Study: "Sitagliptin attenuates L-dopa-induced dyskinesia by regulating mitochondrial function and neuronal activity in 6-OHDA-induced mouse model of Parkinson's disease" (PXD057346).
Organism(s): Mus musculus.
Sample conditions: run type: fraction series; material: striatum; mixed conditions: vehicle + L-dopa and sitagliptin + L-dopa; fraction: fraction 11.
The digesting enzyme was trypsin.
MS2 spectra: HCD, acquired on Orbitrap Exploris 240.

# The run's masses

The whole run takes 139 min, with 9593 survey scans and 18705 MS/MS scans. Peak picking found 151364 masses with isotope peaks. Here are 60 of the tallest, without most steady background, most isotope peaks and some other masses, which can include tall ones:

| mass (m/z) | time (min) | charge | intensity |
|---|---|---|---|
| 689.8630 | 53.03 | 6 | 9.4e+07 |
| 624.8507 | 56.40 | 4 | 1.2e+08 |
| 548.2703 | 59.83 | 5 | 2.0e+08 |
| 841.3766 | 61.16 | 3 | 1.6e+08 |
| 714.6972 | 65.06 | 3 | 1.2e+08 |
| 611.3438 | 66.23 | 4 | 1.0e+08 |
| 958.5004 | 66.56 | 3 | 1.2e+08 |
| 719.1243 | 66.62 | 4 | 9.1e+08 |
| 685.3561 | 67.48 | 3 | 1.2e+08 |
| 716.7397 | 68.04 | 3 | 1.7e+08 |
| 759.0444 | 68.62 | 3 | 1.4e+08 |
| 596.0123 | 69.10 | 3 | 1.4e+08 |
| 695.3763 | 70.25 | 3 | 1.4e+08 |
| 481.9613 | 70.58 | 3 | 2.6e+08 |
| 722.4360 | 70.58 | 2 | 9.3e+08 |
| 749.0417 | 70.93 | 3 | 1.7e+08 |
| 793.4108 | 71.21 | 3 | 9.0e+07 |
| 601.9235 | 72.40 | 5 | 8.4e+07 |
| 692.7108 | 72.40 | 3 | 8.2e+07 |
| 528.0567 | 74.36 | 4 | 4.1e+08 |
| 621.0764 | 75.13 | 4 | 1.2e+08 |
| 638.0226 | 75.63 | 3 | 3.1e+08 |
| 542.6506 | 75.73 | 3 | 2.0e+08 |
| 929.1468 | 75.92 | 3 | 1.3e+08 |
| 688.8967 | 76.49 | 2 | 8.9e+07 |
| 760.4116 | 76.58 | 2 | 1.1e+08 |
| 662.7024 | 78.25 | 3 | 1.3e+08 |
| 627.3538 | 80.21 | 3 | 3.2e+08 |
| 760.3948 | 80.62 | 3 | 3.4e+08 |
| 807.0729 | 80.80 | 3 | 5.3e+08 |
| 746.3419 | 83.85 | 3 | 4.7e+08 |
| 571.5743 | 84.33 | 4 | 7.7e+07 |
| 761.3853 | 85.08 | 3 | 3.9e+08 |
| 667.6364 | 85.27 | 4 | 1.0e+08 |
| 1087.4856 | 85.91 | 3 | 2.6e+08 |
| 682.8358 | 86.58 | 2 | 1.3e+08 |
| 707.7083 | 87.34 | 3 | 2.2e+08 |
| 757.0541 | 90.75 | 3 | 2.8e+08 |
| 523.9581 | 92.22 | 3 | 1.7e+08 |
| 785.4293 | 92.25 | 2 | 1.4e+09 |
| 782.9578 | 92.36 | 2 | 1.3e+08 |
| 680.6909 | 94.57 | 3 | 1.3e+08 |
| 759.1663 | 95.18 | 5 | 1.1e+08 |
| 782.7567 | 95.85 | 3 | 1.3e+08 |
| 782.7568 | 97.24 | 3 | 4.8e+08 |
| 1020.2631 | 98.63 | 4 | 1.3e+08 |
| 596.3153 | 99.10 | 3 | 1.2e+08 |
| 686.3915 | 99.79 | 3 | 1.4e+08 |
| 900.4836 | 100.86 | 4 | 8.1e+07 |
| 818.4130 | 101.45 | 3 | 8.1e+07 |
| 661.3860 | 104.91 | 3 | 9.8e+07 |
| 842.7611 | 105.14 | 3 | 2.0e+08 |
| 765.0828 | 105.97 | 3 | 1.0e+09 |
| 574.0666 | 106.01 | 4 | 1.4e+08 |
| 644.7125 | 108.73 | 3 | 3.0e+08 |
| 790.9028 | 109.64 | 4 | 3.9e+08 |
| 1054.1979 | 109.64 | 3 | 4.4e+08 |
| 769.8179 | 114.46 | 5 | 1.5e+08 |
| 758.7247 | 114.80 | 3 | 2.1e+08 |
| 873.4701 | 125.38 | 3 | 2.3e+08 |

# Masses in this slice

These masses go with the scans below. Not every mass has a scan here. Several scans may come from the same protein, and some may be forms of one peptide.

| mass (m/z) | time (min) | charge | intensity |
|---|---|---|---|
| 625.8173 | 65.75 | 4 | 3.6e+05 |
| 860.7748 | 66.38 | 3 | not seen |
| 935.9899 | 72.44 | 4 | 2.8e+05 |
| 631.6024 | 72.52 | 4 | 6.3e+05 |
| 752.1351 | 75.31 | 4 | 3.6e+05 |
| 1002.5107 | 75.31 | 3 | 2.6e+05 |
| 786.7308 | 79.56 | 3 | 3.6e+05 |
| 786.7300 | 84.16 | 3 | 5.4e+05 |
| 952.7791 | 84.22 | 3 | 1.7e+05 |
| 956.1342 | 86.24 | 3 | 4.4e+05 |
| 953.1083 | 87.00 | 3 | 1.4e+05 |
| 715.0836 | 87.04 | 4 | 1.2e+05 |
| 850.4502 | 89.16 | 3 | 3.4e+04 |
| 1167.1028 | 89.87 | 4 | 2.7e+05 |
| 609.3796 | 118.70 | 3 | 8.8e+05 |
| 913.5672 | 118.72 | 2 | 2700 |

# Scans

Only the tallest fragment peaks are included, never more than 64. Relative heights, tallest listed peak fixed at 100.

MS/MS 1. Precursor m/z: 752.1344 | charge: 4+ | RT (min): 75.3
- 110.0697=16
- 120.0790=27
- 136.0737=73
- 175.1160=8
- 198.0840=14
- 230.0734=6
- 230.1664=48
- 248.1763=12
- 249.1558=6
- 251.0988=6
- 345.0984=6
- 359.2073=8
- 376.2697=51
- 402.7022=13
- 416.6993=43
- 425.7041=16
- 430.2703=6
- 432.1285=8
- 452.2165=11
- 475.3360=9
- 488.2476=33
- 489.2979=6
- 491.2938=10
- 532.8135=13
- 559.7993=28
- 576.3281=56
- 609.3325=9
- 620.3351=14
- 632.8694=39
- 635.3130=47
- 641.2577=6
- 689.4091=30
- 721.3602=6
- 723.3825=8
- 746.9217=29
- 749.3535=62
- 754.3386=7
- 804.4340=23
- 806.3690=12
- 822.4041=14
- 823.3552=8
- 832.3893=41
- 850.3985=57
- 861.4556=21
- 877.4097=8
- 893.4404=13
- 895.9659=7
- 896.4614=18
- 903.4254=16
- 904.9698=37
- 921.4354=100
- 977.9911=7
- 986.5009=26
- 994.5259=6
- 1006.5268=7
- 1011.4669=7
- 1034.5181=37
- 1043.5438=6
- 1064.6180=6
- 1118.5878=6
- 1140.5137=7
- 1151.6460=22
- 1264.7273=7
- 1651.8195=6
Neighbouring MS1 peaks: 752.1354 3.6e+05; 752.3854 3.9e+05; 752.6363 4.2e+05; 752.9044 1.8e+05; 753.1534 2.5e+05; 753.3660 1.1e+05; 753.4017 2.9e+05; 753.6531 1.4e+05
Suggested sequence: [+229.1629]-EEFNTAIYSNDDLLSSK[+229.1629]EDK[+229.1629]
Assignment confidence: 99%
Other possibilities: nothing close
From: Reticulon-4 (Rtn4, Q99P72)
Assigned peaks:
- 110.0697=16 = ?
- 120.0790=27 = imm. F
- 136.0737=73 = imm. Y
- 175.1160=8 = ?
- 198.0840=14 = ?
- 230.0734=6 = ND internal
- 230.1664=48 = cleaved tag
- 248.1763=12 = ?
- 249.1558=6 = ?
- 251.0988=6 = YS internal
- 345.0984=6 = NDD internal
- 359.2073=8 = b1
- 376.2697=51 = y1
- 402.7022=13 = ?
- 416.6993=43 = ?
- 425.7041=16 = ?
- 430.2703=6 = ?
- 432.1285=8 = SNDD internal
- 452.2165=11 = ?
- 475.3360=9 = ?
- 488.2476=33 = b2
- 489.2979=6 = y4++
- 491.2938=10 = y2
- 532.8135=13 = y5++
- 559.7993=28 = ?
- 576.3281=56 = y6++
- 609.3325=9 = ?
- 620.3351=14 = y3
- 632.8694=39 = y7++
- 635.3130=47 = b3
- 641.2577=6 = ?
- 689.4091=30 = y8++
- 721.3602=6 = a4
- 723.3825=8 = ?
- 746.9217=29 = y9++
- 749.3535=62 = b4
- 754.3386=7 = ?
- 804.4340=23 = y10++
- 806.3690=12 = ?
- 822.4041=14 = a5
- 823.3552=8 = ?
- 832.3893=41 = b5-H2O
- 850.3985=57 = b5
- 861.4556=21 = y11++
- 877.4097=8 = ?
- 893.4404=13 = a6
- 895.9659=7 = y12-H2O++
- 896.4614=18 = y12-NH3++
- 903.4254=16 = b6-H2O
- 904.9698=37 = y12++
- 921.4354=100 = b6
- 977.9911=7 = y13-NH3++
- 986.5009=26 = y13++
- 994.5259=6 = ?
- 1006.5268=7 = a7
- 1011.4669=7 = ?
- 1034.5181=37 = b7
- 1043.5438=6 = ?
- 1064.6180=6 = y5
- 1118.5878=6 = ?
- 1140.5137=7 = ?
- 1151.6460=22 = y6
- 1264.7273=7 = y7
- 1651.8195=6 = ?

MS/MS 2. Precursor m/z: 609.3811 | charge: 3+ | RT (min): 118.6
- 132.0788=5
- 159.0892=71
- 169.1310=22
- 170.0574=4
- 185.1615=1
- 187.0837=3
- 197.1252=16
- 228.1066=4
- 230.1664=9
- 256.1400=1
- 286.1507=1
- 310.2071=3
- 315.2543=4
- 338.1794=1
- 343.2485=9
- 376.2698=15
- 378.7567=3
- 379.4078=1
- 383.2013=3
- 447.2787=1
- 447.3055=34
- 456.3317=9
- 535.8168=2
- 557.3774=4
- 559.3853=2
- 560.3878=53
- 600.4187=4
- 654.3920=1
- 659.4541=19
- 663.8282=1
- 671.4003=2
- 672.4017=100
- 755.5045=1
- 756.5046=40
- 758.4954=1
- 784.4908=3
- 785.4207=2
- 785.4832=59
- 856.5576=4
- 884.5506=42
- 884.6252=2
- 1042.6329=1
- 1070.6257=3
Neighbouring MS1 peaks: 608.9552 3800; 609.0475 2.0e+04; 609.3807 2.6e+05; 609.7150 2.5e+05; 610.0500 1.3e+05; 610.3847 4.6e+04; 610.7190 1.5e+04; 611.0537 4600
Suggested sequence: [+229.1629]-ILTDIVWPVIAK[+229.1629]
Assignment confidence: 99%
Other possibilities: nothing close
From: Bifunctional coenzyme A synthase (Coasy, Q9DBL7)
Assigned peaks:
- 132.0788=5 = ?
- 159.0892=71 = imm. W
- 169.1310=22 = PV-CO internal
- 170.0574=4 = ?
- 185.1615=1 = ?
- 187.0837=3 = ?
- 197.1252=16 = PV internal
- 228.1066=4 = ?
- 230.1664=9 = cleaved tag
- 256.1400=1 = ?
- 286.1507=1 = VW internal
- 310.2071=3 = PVI internal
- 315.2543=4 = a1
- 338.1794=1 = ?
- 343.2485=9 = b1
- 376.2698=15 = y1
- 378.7567=3 = y5++
- 379.4078=1 = ?
- 383.2013=3 = VWP internal
- 447.2787=1 = ?
- 447.3055=34 = y2
- 456.3317=9 = b2
- 535.8168=2 = ?
- 557.3774=4 = b3
- 559.3853=2 = ?
- 560.3878=53 = y3
- 600.4187=4 = ?
- 654.3920=1 = b4-H2O
- 659.4541=19 = y4
- 663.8282=1 = ?
- 671.4003=2 = ?
- 672.4017=100 = b4
- 755.5045=1 = ?
- 756.5046=40 = y5
- 758.4954=1 = ?
- 784.4908=3 = ?
- 785.4207=2 = ?
- 785.4832=59 = b5
- 856.5576=4 = a6
- 884.5506=42 = b6
- 884.6252=2 = ?
- 1042.6329=1 = a7
- 1070.6257=3 = b7

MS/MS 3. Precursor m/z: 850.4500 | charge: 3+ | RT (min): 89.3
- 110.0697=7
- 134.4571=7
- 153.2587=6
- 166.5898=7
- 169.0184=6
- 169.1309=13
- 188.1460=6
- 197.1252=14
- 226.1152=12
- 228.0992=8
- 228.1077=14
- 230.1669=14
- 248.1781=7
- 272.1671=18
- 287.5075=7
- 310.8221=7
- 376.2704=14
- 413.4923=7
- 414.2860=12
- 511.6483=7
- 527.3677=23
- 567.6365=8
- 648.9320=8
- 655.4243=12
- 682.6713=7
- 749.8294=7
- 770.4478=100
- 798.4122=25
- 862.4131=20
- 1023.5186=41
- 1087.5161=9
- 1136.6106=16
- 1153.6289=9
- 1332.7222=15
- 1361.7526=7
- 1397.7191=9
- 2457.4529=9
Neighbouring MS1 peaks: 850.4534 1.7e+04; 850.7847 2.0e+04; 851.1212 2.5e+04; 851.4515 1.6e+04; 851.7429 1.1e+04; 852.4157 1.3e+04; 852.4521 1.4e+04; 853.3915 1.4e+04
Suggested sequence: [+229.1629]-ALLQDPASQPVLPQPQM[+15.9949]AFPR
Assignment confidence: 90%
Other possibilities: nothing close
From: Mitotic deacetylase associated SANT domain protein (Mideas, E9Q2I4)
Assigned peaks:
- 110.0697=7 = ?
- 134.4571=7 = ?
- 153.2587=6 = ?
- 166.5898=7 = ?
- 169.0184=6 = ?
- 169.1309=13 = PV-CO internal
- 188.1460=6 = ?
- 197.1252=14 = PV internal
- 226.1152=12 = QP internal
- 228.0992=8 = ?
- 228.1077=14 = ?
- 230.1669=14 = cleaved tag
- 248.1781=7 = ?
- 272.1671=18 = y2
- 287.5075=7 = ?
- 310.8221=7 = ?
- 376.2704=14 = ?
- 413.4923=7 = ?
- 414.2860=12 = b2
- 511.6483=7 = ?
- 527.3677=23 = b3
- 567.6365=8 = ?
- 648.9320=8 = ?
- 655.4243=12 = b4
- 682.6713=7 = ?
- 749.8294=7 = ?
- 770.4478=100 = b5
- 798.4122=25 = y7-CH4SO
- 862.4131=20 = y7
- 1023.5186=41 = y9-CH4SO
- 1087.5161=9 = y9
- 1136.6106=16 = b9-NH3
- 1153.6289=9 = b9
- 1332.7222=15 = b11-NH3
- 1361.7526=7 = ?
- 1397.7191=9 = ?
- 2457.4529=9 = ?

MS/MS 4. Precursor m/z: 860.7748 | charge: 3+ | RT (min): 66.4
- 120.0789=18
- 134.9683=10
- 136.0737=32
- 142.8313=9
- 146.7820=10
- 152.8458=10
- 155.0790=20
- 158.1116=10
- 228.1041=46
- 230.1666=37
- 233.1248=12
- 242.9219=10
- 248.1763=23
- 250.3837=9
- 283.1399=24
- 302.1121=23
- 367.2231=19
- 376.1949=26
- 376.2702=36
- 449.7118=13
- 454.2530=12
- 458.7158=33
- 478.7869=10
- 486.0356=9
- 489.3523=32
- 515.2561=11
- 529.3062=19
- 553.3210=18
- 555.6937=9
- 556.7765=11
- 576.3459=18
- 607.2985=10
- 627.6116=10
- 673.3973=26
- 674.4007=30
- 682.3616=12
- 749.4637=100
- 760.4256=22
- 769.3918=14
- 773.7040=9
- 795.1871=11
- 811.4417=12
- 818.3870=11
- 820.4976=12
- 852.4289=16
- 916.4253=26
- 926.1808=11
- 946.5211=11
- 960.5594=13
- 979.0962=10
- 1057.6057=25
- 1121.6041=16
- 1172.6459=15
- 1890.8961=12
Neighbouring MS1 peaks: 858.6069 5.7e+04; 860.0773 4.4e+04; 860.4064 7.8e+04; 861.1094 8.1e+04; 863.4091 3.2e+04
Suggested sequence: [+229.1629]-HSVESM[+15.9949]ITTLDPGM[+15.9949]APYIK[+229.1629]
Assignment confidence: 99%
Other possibilities: nothing close
From: Protein PRRC1 (Prrc1, Q3UPH1)
Assigned peaks:
- 120.0789=18 = ?
- 134.9683=10 = ?
- 136.0737=32 = imm. Y
- 142.8313=9 = ?
- 146.7820=10 = ?
- 152.8458=10 = ?
- 155.0790=20 = PG internal
- 158.1116=10 = ?
- 228.1041=46 = ?
- 230.1666=37 = cleaved tag
- 233.1248=12 = ?
- 242.9219=10 = ?
- 248.1763=23 = ?
- 250.3837=9 = ?
- 283.1399=24 = ?
- 302.1121=23 = PGM[+15.9949] internal
- 367.2231=19 = b1
- 376.1949=26 = b5-H2O++
- 376.2702=36 = y1
- 449.7118=13 = b6-H2O++
- 454.2530=12 = b2
- 458.7158=33 = b6++
- 478.7869=10 = ?
- 486.0356=9 = ?
- 489.3523=32 = y2
- 515.2561=11 = b7++
- 529.3062=19 = ?
- 553.3210=18 = b3
- 555.6937=9 = ?
- 556.7765=11 = b8-H2O++
- 576.3459=18 = ?
- 607.2985=10 = b9-H2O++
- 627.6116=10 = ?
- 673.3973=26 = ?
- 674.4007=30 = ?
- 682.3616=12 = b4
- 749.4637=100 = y4
- 760.4256=22 = ?
- 769.3918=14 = b5
- 773.7040=9 = ?
- 795.1871=11 = ?
- 811.4417=12 = ?
- 818.3870=11 = ?
- 820.4976=12 = y5
- 852.4289=16 = b6-CH4SO
- 916.4253=26 = b6
- 926.1808=11 = ?
- 946.5211=11 = ?
- 960.5594=13 = y7-CH4SO
- 979.0962=10 = ?
- 1057.6057=25 = y8-CH4SO
- 1121.6041=16 = y8
- 1172.6459=15 = ?
- 1890.8961=12 = ?

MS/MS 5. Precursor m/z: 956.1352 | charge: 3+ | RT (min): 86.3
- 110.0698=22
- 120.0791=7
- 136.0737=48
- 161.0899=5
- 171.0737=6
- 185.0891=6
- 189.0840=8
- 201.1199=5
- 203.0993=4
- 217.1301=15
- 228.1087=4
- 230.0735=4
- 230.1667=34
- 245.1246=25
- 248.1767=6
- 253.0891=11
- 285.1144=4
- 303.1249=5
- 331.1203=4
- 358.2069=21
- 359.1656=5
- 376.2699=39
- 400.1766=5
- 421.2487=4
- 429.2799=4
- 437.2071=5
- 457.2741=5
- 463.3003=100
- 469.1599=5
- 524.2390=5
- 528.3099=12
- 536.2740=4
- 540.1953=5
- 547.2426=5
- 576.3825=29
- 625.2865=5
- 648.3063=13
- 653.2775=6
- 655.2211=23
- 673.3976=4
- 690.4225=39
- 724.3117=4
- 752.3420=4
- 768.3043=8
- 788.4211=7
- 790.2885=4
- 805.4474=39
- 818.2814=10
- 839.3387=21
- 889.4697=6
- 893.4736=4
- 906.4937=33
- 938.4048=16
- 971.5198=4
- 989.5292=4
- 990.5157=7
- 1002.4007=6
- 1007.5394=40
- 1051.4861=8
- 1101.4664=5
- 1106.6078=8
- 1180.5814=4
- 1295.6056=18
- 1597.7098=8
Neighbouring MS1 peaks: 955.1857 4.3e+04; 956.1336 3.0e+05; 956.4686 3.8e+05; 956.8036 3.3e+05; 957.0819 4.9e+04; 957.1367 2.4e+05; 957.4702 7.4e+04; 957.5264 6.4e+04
Suggested sequence: TSNPFLVAIHDSEADYVTTDNLSK[+229.1629]
Assignment confidence: 99%
Other possibilities: nothing close
From: Reticulon-4 (Rtn4, Q99P72)
Assigned peaks:
- 110.0698=22 = imm. H
- 120.0791=7 = imm. F
- 136.0737=48 = imm. Y
- 161.0899=5 = a2
- 171.0737=6 = b2-H2O
- 185.0891=6 = TT-H2O internal
- 189.0840=8 = b2
- 201.1199=5 = VT internal
- 203.0993=4 = TT internal
- 217.1301=15 = PF-CO internal
- 228.1087=4 = ?
- 230.0735=4 = DN internal
- 230.1667=34 = cleaved tag
- 245.1246=25 = PF internal
- 248.1767=6 = ?
- 253.0891=11 = HD internal
- 285.1144=4 = b3-H2O
- 303.1249=5 = b3
- 331.1203=4 = TDN internal
- 358.2069=21 = PFL internal
- 359.1656=5 = NPF internal
- 376.2699=39 = y1
- 400.1766=5 = b4
- 421.2487=4 = VAIH internal
- 429.2799=4 = ?
- 437.2071=5 = AIHD internal
- 457.2741=5 = PFLV internal
- 463.3003=100 = y2
- 469.1599=5 = HDSE internal
- 524.2390=5 = ?
- 528.3099=12 = PFLVA internal
- 536.2740=4 = ?
- 540.1953=5 = ?
- 547.2426=5 = b5
- 576.3825=29 = y3
- 625.2865=5 = ?
- 648.3063=13 = ?
- 653.2775=6 = ?
- 655.2211=23 = ?
- 673.3976=4 = y4-NH3
- 690.4225=39 = y4
- 724.3117=4 = ?
- 752.3420=4 = ?
- 768.3043=8 = ?
- 788.4211=7 = y5-NH3
- 790.2885=4 = ?
- 805.4474=39 = y5
- 818.2814=10 = ?
- 839.3387=21 = ?
- 889.4697=6 = y6-NH3
- 893.4736=4 = ?
- 906.4937=33 = y6
- 938.4048=16 = ?
- 971.5198=4 = ?
- 989.5292=4 = y7-H2O
- 990.5157=7 = y7-NH3
- 1002.4007=6 = ?
- 1007.5394=40 = y7
- 1051.4861=8 = ?
- 1101.4664=5 = ?
- 1106.6078=8 = y8
- 1180.5814=4 = ?
- 1295.6056=18 = ?
- 1597.7098=8 = b15

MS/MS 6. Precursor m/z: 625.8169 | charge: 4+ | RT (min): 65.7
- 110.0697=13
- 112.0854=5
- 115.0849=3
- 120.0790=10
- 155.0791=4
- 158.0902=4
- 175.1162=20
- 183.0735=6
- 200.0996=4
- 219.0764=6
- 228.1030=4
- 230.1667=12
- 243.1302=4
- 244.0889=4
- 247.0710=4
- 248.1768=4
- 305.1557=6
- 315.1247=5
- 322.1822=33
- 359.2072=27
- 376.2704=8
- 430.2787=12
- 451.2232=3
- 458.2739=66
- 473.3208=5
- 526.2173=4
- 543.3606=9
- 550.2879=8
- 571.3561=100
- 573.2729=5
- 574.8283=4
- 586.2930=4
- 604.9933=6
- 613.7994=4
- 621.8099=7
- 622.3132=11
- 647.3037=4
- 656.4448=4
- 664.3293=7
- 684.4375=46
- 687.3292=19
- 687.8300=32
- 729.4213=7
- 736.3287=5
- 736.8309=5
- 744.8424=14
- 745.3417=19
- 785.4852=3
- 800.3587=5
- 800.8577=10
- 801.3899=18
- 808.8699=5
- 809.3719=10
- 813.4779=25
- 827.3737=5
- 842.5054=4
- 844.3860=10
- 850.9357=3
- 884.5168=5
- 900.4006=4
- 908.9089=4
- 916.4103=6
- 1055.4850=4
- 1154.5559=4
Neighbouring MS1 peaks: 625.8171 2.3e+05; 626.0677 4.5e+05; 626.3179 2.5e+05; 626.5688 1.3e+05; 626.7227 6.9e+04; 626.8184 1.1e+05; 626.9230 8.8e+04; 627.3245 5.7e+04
Suggested sequence: [+229.1629]-EVLLEAQDMAVRDHNVEFR
Assignment confidence: 99%
Other possibilities: nothing close
From: Large ribosomal subunit protein uL22m (Mrpl22, Q8BU88)
Assigned peaks:
- 110.0697=13 = imm. H
- 112.0854=5 = imm. R-NH3
- 115.0849=3 = ?
- 120.0790=10 = imm. F
- 155.0791=4 = ?
- 158.0902=4 = y1-NH3
- 175.1162=20 = y1
- 183.0735=6 = ?
- 200.0996=4 = AQ internal
- 219.0764=6 = DM-CO internal
- 228.1030=4 = ?
- 230.1667=12 = cleaved tag
- 243.1302=4 = LE internal
- 244.0889=4 = QD internal
- 247.0710=4 = DM internal
- 248.1768=4 = ?
- 305.1557=6 = y2-NH3
- 315.1247=5 = AQD internal
- 322.1822=33 = y2
- 359.2072=27 = b1
- 376.2704=8 = ?
- 430.2787=12 = a2
- 451.2232=3 = y3
- 458.2739=66 = b2
- 473.3208=5 = ?
- 526.2173=4 = ?
- 543.3606=9 = a3
- 550.2879=8 = y4
- 571.3561=100 = b3
- 573.2729=5 = ?
- 574.8283=4 = ?
- 586.2930=4 = y9++
- 604.9933=6 = ?
- 613.7994=4 = ?
- 621.8099=7 = y10++
- 622.3132=11 = ?
- 647.3037=4 = y5-NH3
- 656.4448=4 = a4
- 664.3293=7 = y5
- 684.4375=46 = b4
- 687.3292=19 = y11++
- 687.8300=32 = ?
- 729.4213=7 = ?
- 736.3287=5 = y12-NH3++
- 736.8309=5 = y12-NH3++ M+1
- 744.8424=14 = y12++
- 745.3417=19 = y12++ M+1
- 785.4852=3 = a5
- 800.3587=5 = y13-NH3++
- 800.8577=10 = y13-NH3++ M+1
- 801.3899=18 = y6
- 808.8699=5 = y13++
- 809.3719=10 = ?
- 813.4779=25 = b5
- 827.3737=5 = ?
- 842.5054=4 = ?
- 844.3860=10 = y14++
- 850.9357=3 = ?
- 884.5168=5 = b6
- 900.4006=4 = y15-NH3++
- 908.9089=4 = y15++
- 916.4103=6 = y7
- 1055.4850=4 = y8-NH3
- 1154.5559=4 = y9-NH3

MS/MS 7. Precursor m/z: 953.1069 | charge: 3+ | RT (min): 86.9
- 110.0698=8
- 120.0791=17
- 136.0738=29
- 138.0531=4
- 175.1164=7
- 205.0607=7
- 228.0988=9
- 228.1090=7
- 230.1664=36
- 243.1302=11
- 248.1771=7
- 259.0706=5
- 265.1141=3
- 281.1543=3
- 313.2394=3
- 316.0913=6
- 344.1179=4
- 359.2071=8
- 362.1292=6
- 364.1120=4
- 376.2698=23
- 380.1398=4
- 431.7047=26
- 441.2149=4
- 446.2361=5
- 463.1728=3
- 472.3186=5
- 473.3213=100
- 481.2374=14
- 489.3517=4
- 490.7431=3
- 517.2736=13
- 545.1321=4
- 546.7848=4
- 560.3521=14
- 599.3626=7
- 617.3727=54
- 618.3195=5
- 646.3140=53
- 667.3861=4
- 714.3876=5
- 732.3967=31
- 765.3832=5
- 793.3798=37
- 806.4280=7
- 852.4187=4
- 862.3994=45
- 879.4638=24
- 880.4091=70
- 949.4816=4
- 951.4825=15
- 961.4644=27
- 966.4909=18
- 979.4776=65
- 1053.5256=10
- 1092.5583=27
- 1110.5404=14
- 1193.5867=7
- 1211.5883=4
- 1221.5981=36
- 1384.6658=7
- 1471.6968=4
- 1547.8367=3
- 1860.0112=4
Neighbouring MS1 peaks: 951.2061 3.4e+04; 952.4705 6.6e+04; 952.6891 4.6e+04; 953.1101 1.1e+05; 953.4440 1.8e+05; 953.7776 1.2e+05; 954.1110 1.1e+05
Suggested sequence: [+229.1629]-ESAEFSVLEYSEM[+15.9949]GSSFN[+0.9840]GSPK[+229.1629]
Assignment confidence: 99%
Other possibilities: nothing close
From: Reticulon-4 (Rtn4, Q99P72)
Assigned peaks:
- 110.0698=8 = ?
- 120.0791=17 = imm. F
- 136.0738=29 = imm. Y
- 138.0531=4 = ?
- 175.1164=7 = ?
- 205.0607=7 = M[+15.9949]G internal
- 228.0988=9 = ?
- 228.1090=7 = ?
- 230.1664=36 = cleaved tag
- 243.1302=11 = LE internal
- 248.1771=7 = ?
- 259.0706=5 = ?
- 265.1141=3 = ?
- 281.1543=3 = ?
- 313.2394=3 = ?
- 316.0913=6 = ?
- 344.1179=4 = ?
- 359.2071=8 = b1
- 362.1292=6 = EYS-H2O internal
- 364.1120=4 = SEM[+15.9949] internal
- 376.2698=23 = y1
- 380.1398=4 = EYS internal
- 431.7047=26 = ?
- 441.2149=4 = ?
- 446.2361=5 = b2
- 463.1728=3 = ?
- 472.3186=5 = ?
- 473.3213=100 = y2
- 481.2374=14 = ?
- 489.3517=4 = ?
- 490.7431=3 = ?
- 517.2736=13 = b3
- 545.1321=4 = ?
- 546.7848=4 = ?
- 560.3521=14 = y3
- 599.3626=7 = y4-H2O
- 617.3727=54 = y4
- 618.3195=5 = a4
- 646.3140=53 = b4
- 667.3861=4 = ?
- 714.3876=5 = y5-H2O
- 732.3967=31 = y5
- 765.3832=5 = a5
- 793.3798=37 = b5
- 806.4280=7 = ?
- 852.4187=4 = a6
- 862.3994=45 = b6-H2O
- 879.4638=24 = y6
- 880.4091=70 = b6
- 949.4816=4 = ?
- 951.4825=15 = a7
- 961.4644=27 = b7-H2O
- 966.4909=18 = y7
- 979.4776=65 = b7
- 1053.5256=10 = y8
- 1092.5583=27 = b8
- 1110.5404=14 = y9
- 1193.5867=7 = y10-CH4SO
- 1211.5883=4 = ?
- 1221.5981=36 = b9
- 1384.6658=7 = b10
- 1471.6968=4 = b11
- 1547.8367=3 = ?
- 1860.0112=4 = ?

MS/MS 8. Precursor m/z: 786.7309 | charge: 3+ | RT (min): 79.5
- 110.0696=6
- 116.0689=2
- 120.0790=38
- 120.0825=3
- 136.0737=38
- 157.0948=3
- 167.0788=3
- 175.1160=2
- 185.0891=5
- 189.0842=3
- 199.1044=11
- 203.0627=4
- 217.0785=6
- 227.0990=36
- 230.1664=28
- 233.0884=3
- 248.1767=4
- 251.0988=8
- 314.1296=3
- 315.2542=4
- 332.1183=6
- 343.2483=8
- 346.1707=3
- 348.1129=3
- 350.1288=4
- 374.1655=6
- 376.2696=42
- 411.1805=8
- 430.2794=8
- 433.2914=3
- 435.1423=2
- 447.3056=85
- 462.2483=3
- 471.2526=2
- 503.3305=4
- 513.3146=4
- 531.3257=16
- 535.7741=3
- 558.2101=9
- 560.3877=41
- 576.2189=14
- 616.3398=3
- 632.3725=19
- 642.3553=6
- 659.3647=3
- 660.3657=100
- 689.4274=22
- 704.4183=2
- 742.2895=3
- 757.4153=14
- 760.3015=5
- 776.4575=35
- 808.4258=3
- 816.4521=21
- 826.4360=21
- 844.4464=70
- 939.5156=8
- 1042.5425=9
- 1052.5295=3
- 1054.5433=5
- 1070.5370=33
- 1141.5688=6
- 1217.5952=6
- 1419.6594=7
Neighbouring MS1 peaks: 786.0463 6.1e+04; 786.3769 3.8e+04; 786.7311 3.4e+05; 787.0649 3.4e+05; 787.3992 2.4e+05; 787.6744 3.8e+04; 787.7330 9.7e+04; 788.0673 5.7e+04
Suggested sequence: [+229.1629]-LSTEPSPEFSN[+0.9840]YSEIAK[+229.1629]
Assignment confidence: 99%
Other possibilities: nothing close
From: Reticulon-4 (Rtn4, Q99P72)
Assigned peaks:
- 110.0696=6 = ?
- 116.0689=2 = ?
- 120.0790=38 = imm. F
- 120.0825=3 = ?
- 136.0737=38 = imm. Y
- 157.0948=3 = PS-CO internal
- 167.0788=3 = PS-H2O internal
- 175.1160=2 = ?
- 185.0891=5 = PS internal
- 189.0842=3 = ST internal
- 199.1044=11 = EP-CO internal
- 203.0627=4 = SN[+0.9840] internal
- 217.0785=6 = SE internal
- 227.0990=36 = EP internal
- 230.1664=28 = cleaved tag
- 233.0884=3 = YS-H2O internal
- 248.1767=4 = ?
- 251.0988=8 = YS internal
- 314.1296=3 = EPS internal
- 315.2542=4 = a1
- 332.1183=6 = FSN[+0.9840]-H2O internal
- 343.2483=8 = b1
- 346.1707=3 = ?
- 348.1129=3 = ?
- 350.1288=4 = FSN[+0.9840] internal
- 374.1655=6 = PEF internal
- 376.2696=42 = y1
- 411.1805=8 = EPSP internal
- 430.2794=8 = b2
- 433.2914=3 = ?
- 435.1423=2 = ?
- 447.3056=85 = y2
- 462.2483=3 = ?
- 471.2526=2 = ?
- 503.3305=4 = a3
- 513.3146=4 = b3-H2O
- 531.3257=16 = b3
- 535.7741=3 = ?
- 558.2101=9 = ?
- 560.3877=41 = y3
- 576.2189=14 = PEFSN[+0.9840] internal
- 616.3398=3 = ?
- 632.3725=19 = a4
- 642.3553=6 = b4-H2O
- 659.3647=3 = ?
- 660.3657=100 = b4
- 689.4274=22 = y4
- 704.4183=2 = ?
- 742.2895=3 = ?
- 757.4153=14 = b5
- 760.3015=5 = ?
- 776.4575=35 = y5
- 808.4258=3 = ?
- 816.4521=21 = a6
- 826.4360=21 = b6-H2O
- 844.4464=70 = b6
- 939.5156=8 = y6
- 1042.5425=9 = a8
- 1052.5295=3 = b8-H2O
- 1054.5433=5 = y7
- 1070.5370=33 = b8
- 1141.5688=6 = y8
- 1217.5952=6 = b9
- 1419.6594=7 = b11

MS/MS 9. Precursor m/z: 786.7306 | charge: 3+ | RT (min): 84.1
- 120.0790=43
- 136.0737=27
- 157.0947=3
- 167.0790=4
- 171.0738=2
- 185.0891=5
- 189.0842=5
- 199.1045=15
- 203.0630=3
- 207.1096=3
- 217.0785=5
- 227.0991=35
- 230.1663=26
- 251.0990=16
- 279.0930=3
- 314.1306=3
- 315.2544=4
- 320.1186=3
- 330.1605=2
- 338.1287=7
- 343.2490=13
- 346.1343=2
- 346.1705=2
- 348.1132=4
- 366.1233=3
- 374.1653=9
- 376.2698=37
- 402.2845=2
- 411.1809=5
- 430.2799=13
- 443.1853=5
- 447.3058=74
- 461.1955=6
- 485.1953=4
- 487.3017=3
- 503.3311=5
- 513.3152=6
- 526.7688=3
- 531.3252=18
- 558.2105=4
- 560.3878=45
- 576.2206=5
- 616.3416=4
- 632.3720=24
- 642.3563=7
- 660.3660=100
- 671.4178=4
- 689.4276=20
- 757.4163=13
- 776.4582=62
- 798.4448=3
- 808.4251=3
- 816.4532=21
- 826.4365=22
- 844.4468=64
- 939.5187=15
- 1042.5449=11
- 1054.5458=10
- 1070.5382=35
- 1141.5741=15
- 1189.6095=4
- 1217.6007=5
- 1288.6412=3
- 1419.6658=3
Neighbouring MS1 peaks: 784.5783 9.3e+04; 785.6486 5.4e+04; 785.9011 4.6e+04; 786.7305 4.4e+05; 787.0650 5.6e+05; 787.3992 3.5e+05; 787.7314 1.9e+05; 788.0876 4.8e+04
The same precursor as scan 8, but 5 min later. The peaks in common include scan 8's y1, y2, y3, y4, y5, y6, y7 and y8.
Suggested sequence: [+229.1629]-LSTEPSPEFSN[+0.9840]YSEIAK[+229.1629]
Assignment confidence: 99%
Other possibilities: nothing close
From: Reticulon-4 (Rtn4, Q99P72)
Assigned peaks:
- 120.0790=43 = imm. F
- 136.0737=27 = imm. Y
- 157.0947=3 = PS-CO internal
- 167.0790=4 = PS-H2O internal
- 171.0738=2 = ST-H2O internal
- 185.0891=5 = PS internal
- 189.0842=5 = ST internal
- 199.1045=15 = EP-CO internal
- 203.0630=3 = SN[+0.9840] internal
- 207.1096=3 = ?
- 217.0785=5 = SE internal
- 227.0991=35 = EP internal
- 230.1663=26 = cleaved tag
- 251.0990=16 = YS internal
- 279.0930=3 = N[+0.9840]Y internal
- 314.1306=3 = EPS internal
- 315.2544=4 = a1
- 320.1186=3 = ?
- 330.1605=2 = SEI internal
- 338.1287=7 = ?
- 343.2490=13 = b1
- 346.1343=2 = ?
- 346.1705=2 = ?
- 348.1132=4 = SN[+0.9840]Y-H2O internal
- 366.1233=3 = SN[+0.9840]Y internal
- 374.1653=9 = PEF internal
- 376.2698=37 = y1
- 402.2845=2 = a2
- 411.1809=5 = EPSP internal
- 430.2799=13 = b2
- 443.1853=5 = ?
- 447.3058=74 = y2
- 461.1955=6 = SPEF internal
- 485.1953=4 = ?
- 487.3017=3 = ?
- 503.3311=5 = a3
- 513.3152=6 = b3-H2O
- 526.7688=3 = ?
- 531.3252=18 = b3
- 558.2105=4 = ?
- 560.3878=45 = y3
- 576.2206=5 = PEFSN[+0.9840] internal
- 616.3416=4 = ?
- 632.3720=24 = a4
- 642.3563=7 = b4-H2O
- 660.3660=100 = b4
- 671.4178=4 = y4-H2O
- 689.4276=20 = y4
- 757.4163=13 = b5
- 776.4582=62 = y5
- 798.4448=3 = ?
- 808.4251=3 = ?
- 816.4532=21 = a6
- 826.4365=22 = b6-H2O
- 844.4468=64 = b6
- 939.5187=15 = y6
- 1042.5449=11 = a8
- 1054.5458=10 = y7
- 1070.5382=35 = b8
- 1141.5741=15 = y8
- 1189.6095=4 = a9
- 1217.6007=5 = b9
- 1288.6412=3 = y9
- 1419.6658=3 = b11

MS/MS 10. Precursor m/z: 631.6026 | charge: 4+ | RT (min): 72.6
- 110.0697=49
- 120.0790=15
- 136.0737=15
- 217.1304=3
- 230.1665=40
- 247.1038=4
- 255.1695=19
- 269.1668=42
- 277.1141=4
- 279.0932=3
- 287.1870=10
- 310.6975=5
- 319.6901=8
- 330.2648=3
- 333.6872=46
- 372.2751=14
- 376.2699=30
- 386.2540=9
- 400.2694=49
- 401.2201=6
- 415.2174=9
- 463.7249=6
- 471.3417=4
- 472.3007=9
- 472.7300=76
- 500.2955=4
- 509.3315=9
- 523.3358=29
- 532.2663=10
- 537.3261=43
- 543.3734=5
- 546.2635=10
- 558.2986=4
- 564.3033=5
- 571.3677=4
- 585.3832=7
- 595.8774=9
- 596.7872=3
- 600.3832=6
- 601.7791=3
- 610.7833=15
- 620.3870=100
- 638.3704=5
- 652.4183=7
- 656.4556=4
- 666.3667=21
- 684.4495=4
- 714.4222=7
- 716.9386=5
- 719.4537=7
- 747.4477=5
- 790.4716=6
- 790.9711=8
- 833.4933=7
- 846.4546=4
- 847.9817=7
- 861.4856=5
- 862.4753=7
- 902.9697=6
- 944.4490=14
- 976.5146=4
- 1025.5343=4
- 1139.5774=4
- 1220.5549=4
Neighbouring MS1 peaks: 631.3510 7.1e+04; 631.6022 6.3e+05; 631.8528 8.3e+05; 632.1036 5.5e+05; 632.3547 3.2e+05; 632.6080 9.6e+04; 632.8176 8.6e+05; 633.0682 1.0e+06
Suggested sequence: [+229.1629]-GIHEYDFEIK[+229.1629]NVPFK[+229.1629]
Assignment confidence: 99%
Other possibilities: nothing close
From: Guanine nucleotide-binding protein subunit alpha-13 (Gna13, P27601)
Assigned peaks:
- 110.0697=49 = imm. H
- 120.0790=15 = imm. F
- 136.0737=15 = imm. Y
- 217.1304=3 = ?
- 230.1665=40 = cleaved tag
- 247.1038=4 = ?
- 255.1695=19 = ?
- 269.1668=42 = b3++
- 277.1141=4 = FE internal
- 279.0932=3 = YD internal
- 287.1870=10 = b1
- 310.6975=5 = y3++
- 319.6901=8 = ?
- 330.2648=3 = ?
- 333.6872=46 = b4++
- 372.2751=14 = a2
- 376.2699=30 = y1
- 386.2540=9 = ?
- 400.2694=49 = b2
- 401.2201=6 = ?
- 415.2174=9 = b5++
- 463.7249=6 = b6-H2O++
- 471.3417=4 = IK[+229.1629] internal
- 472.3007=9 = K[+229.1629]N internal
- 472.7300=76 = b6++
- 500.2955=4 = ?
- 509.3315=9 = a3
- 523.3358=29 = y2
- 532.2663=10 = ?
- 537.3261=43 = b3
- 543.3734=5 = ?
- 546.2635=10 = b7++
- 558.2986=4 = ?
- 564.3033=5 = b10+++
- 571.3677=4 = K[+229.1629]NV internal
- 585.3832=7 = IK[+229.1629]N internal
- 595.8774=9 = y6++
- 596.7872=3 = ?
- 600.3832=6 = EIK[+229.1629] internal
- 601.7791=3 = b8-H2O++
- 610.7833=15 = b8++
- 620.3870=100 = y3
- 638.3704=5 = a4
- 652.4183=7 = y7++
- 656.4556=4 = ?
- 666.3667=21 = b4
- 684.4495=4 = IK[+229.1629]NV internal
- 714.4222=7 = EIK[+229.1629]N internal
- 716.9386=5 = y8++
- 719.4537=7 = y4
- 747.4477=5 = FEIK[+229.1629] internal
- 790.4716=6 = y9++
- 790.9711=8 = y9++ M+1
- 833.4933=7 = y5
- 846.4546=4 = ?
- 847.9817=7 = y10++
- 861.4856=5 = ?
- 862.4753=7 = ?
- 902.9697=6 = b11++
- 944.4490=14 = b6
- 976.5146=4 = ?
- 1025.5343=4 = ?
- 1139.5774=4 = ?
- 1220.5549=4 = b8

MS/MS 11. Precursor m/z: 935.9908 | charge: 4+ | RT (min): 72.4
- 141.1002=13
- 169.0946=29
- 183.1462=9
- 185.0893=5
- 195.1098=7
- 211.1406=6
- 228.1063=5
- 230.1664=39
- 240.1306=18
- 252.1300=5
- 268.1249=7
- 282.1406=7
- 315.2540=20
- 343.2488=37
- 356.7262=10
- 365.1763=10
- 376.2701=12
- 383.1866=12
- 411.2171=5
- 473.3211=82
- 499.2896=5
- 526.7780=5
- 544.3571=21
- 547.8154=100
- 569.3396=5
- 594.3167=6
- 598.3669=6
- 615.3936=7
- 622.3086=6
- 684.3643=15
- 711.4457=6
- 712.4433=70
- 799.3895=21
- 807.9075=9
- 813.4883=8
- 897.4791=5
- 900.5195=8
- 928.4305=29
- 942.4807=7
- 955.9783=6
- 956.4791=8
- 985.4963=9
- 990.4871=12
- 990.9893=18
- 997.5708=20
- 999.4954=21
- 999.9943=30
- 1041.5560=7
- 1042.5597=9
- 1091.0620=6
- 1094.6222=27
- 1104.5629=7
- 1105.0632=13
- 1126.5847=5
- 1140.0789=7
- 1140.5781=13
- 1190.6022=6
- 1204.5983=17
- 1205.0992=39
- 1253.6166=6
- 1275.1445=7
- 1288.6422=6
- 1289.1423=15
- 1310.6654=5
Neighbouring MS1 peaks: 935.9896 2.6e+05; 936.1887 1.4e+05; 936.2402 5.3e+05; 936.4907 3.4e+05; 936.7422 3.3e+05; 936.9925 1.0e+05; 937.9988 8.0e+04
Suggested sequence: [+229.1629]-LPEDDEPPARPPAPAGASPLAEPAAPPSTPAAPK[+229.1629]
Assignment confidence: 99%
Other possibilities: nothing close
From: Reticulon-4 (Rtn4, Q99P72)
Assigned peaks:
- 141.1002=13 = PA-CO internal
- 169.0946=29 = PA internal
- 183.1462=9 = PL-CO internal
- 185.0893=5 = SP internal
- 195.1098=7 = PP internal
- 211.1406=6 = PL internal
- 228.1063=5 = ?
- 230.1664=39 = cleaved tag
- 240.1306=18 = APA internal
- 252.1300=5 = ?
- 268.1249=7 = ?
- 282.1406=7 = PPS internal
- 315.2540=20 = a1
- 343.2488=37 = b1
- 356.7262=10 = y5++
- 365.1763=10 = ?
- 376.2701=12 = y1
- 383.1866=12 = PPST internal
- 411.2171=5 = PLAE internal
- 473.3211=82 = y2
- 499.2896=5 = y8++
- 526.7780=5 = ?
- 544.3571=21 = y3
- 547.8154=100 = y9++
- 569.3396=5 = b3
- 594.3167=6 = ?
- 598.3669=6 = y4-NH3
- 615.3936=7 = y4
- 622.3086=6 = ?
- 684.3643=15 = b4
- 711.4457=6 = ?
- 712.4433=70 = y5
- 799.3895=21 = b5
- 807.9075=9 = b13++
- 813.4883=8 = y6
- 897.4791=5 = ?
- 900.5195=8 = y7
- 928.4305=29 = b6
- 942.4807=7 = ?
- 955.9783=6 = b17++
- 956.4791=8 = b17++ M+1
- 985.4963=9 = ?
- 990.4871=12 = b18-H2O++
- 990.9893=18 = b18-NH3++
- 997.5708=20 = y8
- 999.4954=21 = b18++
- 999.9943=30 = b18++ M+1
- 1041.5560=7 = ?
- 1042.5597=9 = ?
- 1091.0620=6 = ?
- 1094.6222=27 = y9
- 1104.5629=7 = b20++
- 1105.0632=13 = b20++ M+1
- 1126.5847=5 = ?
- 1140.0789=7 = b21++
- 1140.5781=13 = b21++ M+1
- 1190.6022=6 = ?
- 1204.5983=17 = b22++
- 1205.0992=39 = b22++ M+1
- 1253.6166=6 = ?
- 1275.1445=7 = ?
- 1288.6422=6 = b24++
- 1289.1423=15 = b24++ M+1
- 1310.6654=5 = ?

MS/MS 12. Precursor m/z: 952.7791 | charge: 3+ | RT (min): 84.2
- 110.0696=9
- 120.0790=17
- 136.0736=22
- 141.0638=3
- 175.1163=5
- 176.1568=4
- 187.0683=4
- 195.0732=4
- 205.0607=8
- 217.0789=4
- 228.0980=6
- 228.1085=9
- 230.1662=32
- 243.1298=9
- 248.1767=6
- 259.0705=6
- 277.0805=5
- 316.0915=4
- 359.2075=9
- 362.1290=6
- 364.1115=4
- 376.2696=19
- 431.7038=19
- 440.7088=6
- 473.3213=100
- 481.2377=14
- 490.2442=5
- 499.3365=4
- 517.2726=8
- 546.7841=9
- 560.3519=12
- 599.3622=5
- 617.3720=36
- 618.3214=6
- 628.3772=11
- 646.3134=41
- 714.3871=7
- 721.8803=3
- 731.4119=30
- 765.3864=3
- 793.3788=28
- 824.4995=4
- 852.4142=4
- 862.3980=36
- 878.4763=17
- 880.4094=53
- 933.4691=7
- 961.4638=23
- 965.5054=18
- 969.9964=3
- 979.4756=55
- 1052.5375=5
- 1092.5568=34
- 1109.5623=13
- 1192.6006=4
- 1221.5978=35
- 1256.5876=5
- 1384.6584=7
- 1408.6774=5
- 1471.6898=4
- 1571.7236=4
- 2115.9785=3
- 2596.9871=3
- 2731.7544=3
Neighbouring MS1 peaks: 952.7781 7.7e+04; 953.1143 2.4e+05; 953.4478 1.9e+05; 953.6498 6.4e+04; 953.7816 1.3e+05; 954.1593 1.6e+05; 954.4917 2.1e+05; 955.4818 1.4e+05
Relative to scan 7, this peptide measures about 0.98 Da lighter. Recurring here: that scan's b8, b9, b10, b11, y1, y2, y3 and y4. Moved by the same mass: that scan's y5 to 731.4119, y6 to 878.4763, y7 to 965.5054, y8 to 1052.5375, y9 to 1109.5623.
Suggested sequence: [+229.1629]-ESAEFSVLEYSEM[+15.9949]GSSFNGSPK[+229.1629]
Assignment confidence: 99%
Other possibilities: nothing close
From: Reticulon-4 (Rtn4, Q99P72)
Assigned peaks:
- 110.0696=9 = ?
- 120.0790=17 = imm. F
- 136.0736=22 = imm. Y
- 141.0638=3 = ?
- 175.1163=5 = ?
- 176.1568=4 = ?
- 187.0683=4 = ?
- 195.0732=4 = ?
- 205.0607=8 = M[+15.9949]G internal
- 217.0789=4 = SE internal
- 228.0980=6 = ?
- 228.1085=9 = ?
- 230.1662=32 = cleaved tag
- 243.1298=9 = LE internal
- 248.1767=6 = ?
- 259.0705=6 = EM[+15.9949]-H2O internal
- 277.0805=5 = EM[+15.9949] internal
- 316.0915=4 = ?
- 359.2075=9 = b1
- 362.1290=6 = ?
- 364.1115=4 = SEM[+15.9949] internal
- 376.2696=19 = y1
- 431.7038=19 = ?
- 440.7088=6 = ?
- 473.3213=100 = y2
- 481.2377=14 = ?
- 490.2442=5 = ?
- 499.3365=4 = ?
- 517.2726=8 = b3
- 546.7841=9 = ?
- 560.3519=12 = y3
- 599.3622=5 = y4-H2O
- 617.3720=36 = y4
- 618.3214=6 = a4
- 628.3772=11 = ?
- 646.3134=41 = b4
- 714.3871=7 = y5-NH3
- 721.8803=3 = ?
- 731.4119=30 = y5
- 765.3864=3 = a5
- 793.3788=28 = b5
- 824.4995=4 = ?
- 852.4142=4 = a6
- 862.3980=36 = b6-H2O
- 878.4763=17 = y6
- 880.4094=53 = b6
- 933.4691=7 = ?
- 961.4638=23 = b7-H2O
- 965.5054=18 = y7
- 969.9964=3 = ?
- 979.4756=55 = b7
- 1052.5375=5 = y8
- 1092.5568=34 = b8
- 1109.5623=13 = y9
- 1192.6006=4 = y10-CH4SO
- 1221.5978=35 = b9
- 1256.5876=5 = y10
- 1384.6584=7 = b10
- 1408.6774=5 = ?
- 1471.6898=4 = b11
- 1571.7236=4 = y13-CH4SO
- 2115.9785=3 = ?
- 2596.9871=3 = ?
- 2731.7544=3 = ?

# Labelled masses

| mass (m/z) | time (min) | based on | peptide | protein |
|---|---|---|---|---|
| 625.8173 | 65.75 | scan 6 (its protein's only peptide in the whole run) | [+229.1629]-EVLLEAQDMAVRDHNVEFR | Mrpl22 (rests on one peptide) |
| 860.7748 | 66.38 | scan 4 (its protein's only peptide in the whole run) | [+229.1629]-HSVESM[+15.9949]ITTLDPGM[+15.9949]APYIK[+229.1629] | Prrc1 (rests on one peptide) |
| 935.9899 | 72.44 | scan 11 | [+229.1629]-LPEDDEPPARPPAPAGASPLAEPAAPPSTPAAPK[+229.1629] | Rtn4 |
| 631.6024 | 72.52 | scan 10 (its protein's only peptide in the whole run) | [+229.1629]-GIHEYDFEIK[+229.1629]NVPFK[+229.1629] | Gna13 (rests on one peptide) |
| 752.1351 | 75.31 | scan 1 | [+229.1629]-EEFNTAIYSNDDLLSSK[+229.1629]EDK[+229.1629] | Rtn4 |
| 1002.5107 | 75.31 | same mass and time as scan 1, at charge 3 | [+229.1629]-EEFNTAIYSNDDLLSSK[+229.1629]EDK[+229.1629] | Rtn4 |
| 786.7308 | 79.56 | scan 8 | [+229.1629]-LSTEPSPEFSN[+0.9840]YSEIAK[+229.1629] | Rtn4 |
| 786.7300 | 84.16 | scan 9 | [+229.1629]-LSTEPSPEFSN[+0.9840]YSEIAK[+229.1629] | Rtn4 |
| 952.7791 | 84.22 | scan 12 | [+229.1629]-ESAEFSVLEYSEM[+15.9949]GSSFNGSPK[+229.1629] | Rtn4 |
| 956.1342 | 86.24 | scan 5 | TSNPFLVAIHDSEADYVTTDNLSK[+229.1629] | Rtn4 |
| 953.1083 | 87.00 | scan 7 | [+229.1629]-ESAEFSVLEYSEM[+15.9949]GSSFN[+0.9840]GSPK[+229.1629] | Rtn4 |
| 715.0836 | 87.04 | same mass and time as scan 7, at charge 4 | [+229.1629]-ESAEFSVLEYSEM[+15.9949]GSSFN[+0.9840]GSPK[+229.1629] | Rtn4 |
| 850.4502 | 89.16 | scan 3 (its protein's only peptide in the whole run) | [+229.1629]-ALLQDPASQPVLPQPQM[+15.9949]AFPR | Mideas (rests on one peptide) |
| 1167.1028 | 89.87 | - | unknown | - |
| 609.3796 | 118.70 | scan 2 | [+229.1629]-ILTDIVWPVIAK[+229.1629] | Coasy |
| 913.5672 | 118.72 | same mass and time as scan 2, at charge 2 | [+229.1629]-ILTDIVWPVIAK[+229.1629] | Coasy |

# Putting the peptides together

- Scans 1, 5, 7, 8, 9, 11 and 12: 5 peptides of Reticulon-4 (Rtn4, Q99P72). These scans cover residues 128-161, 272-293, 492-515, 685-701 and 809-828 of its 1162 residues.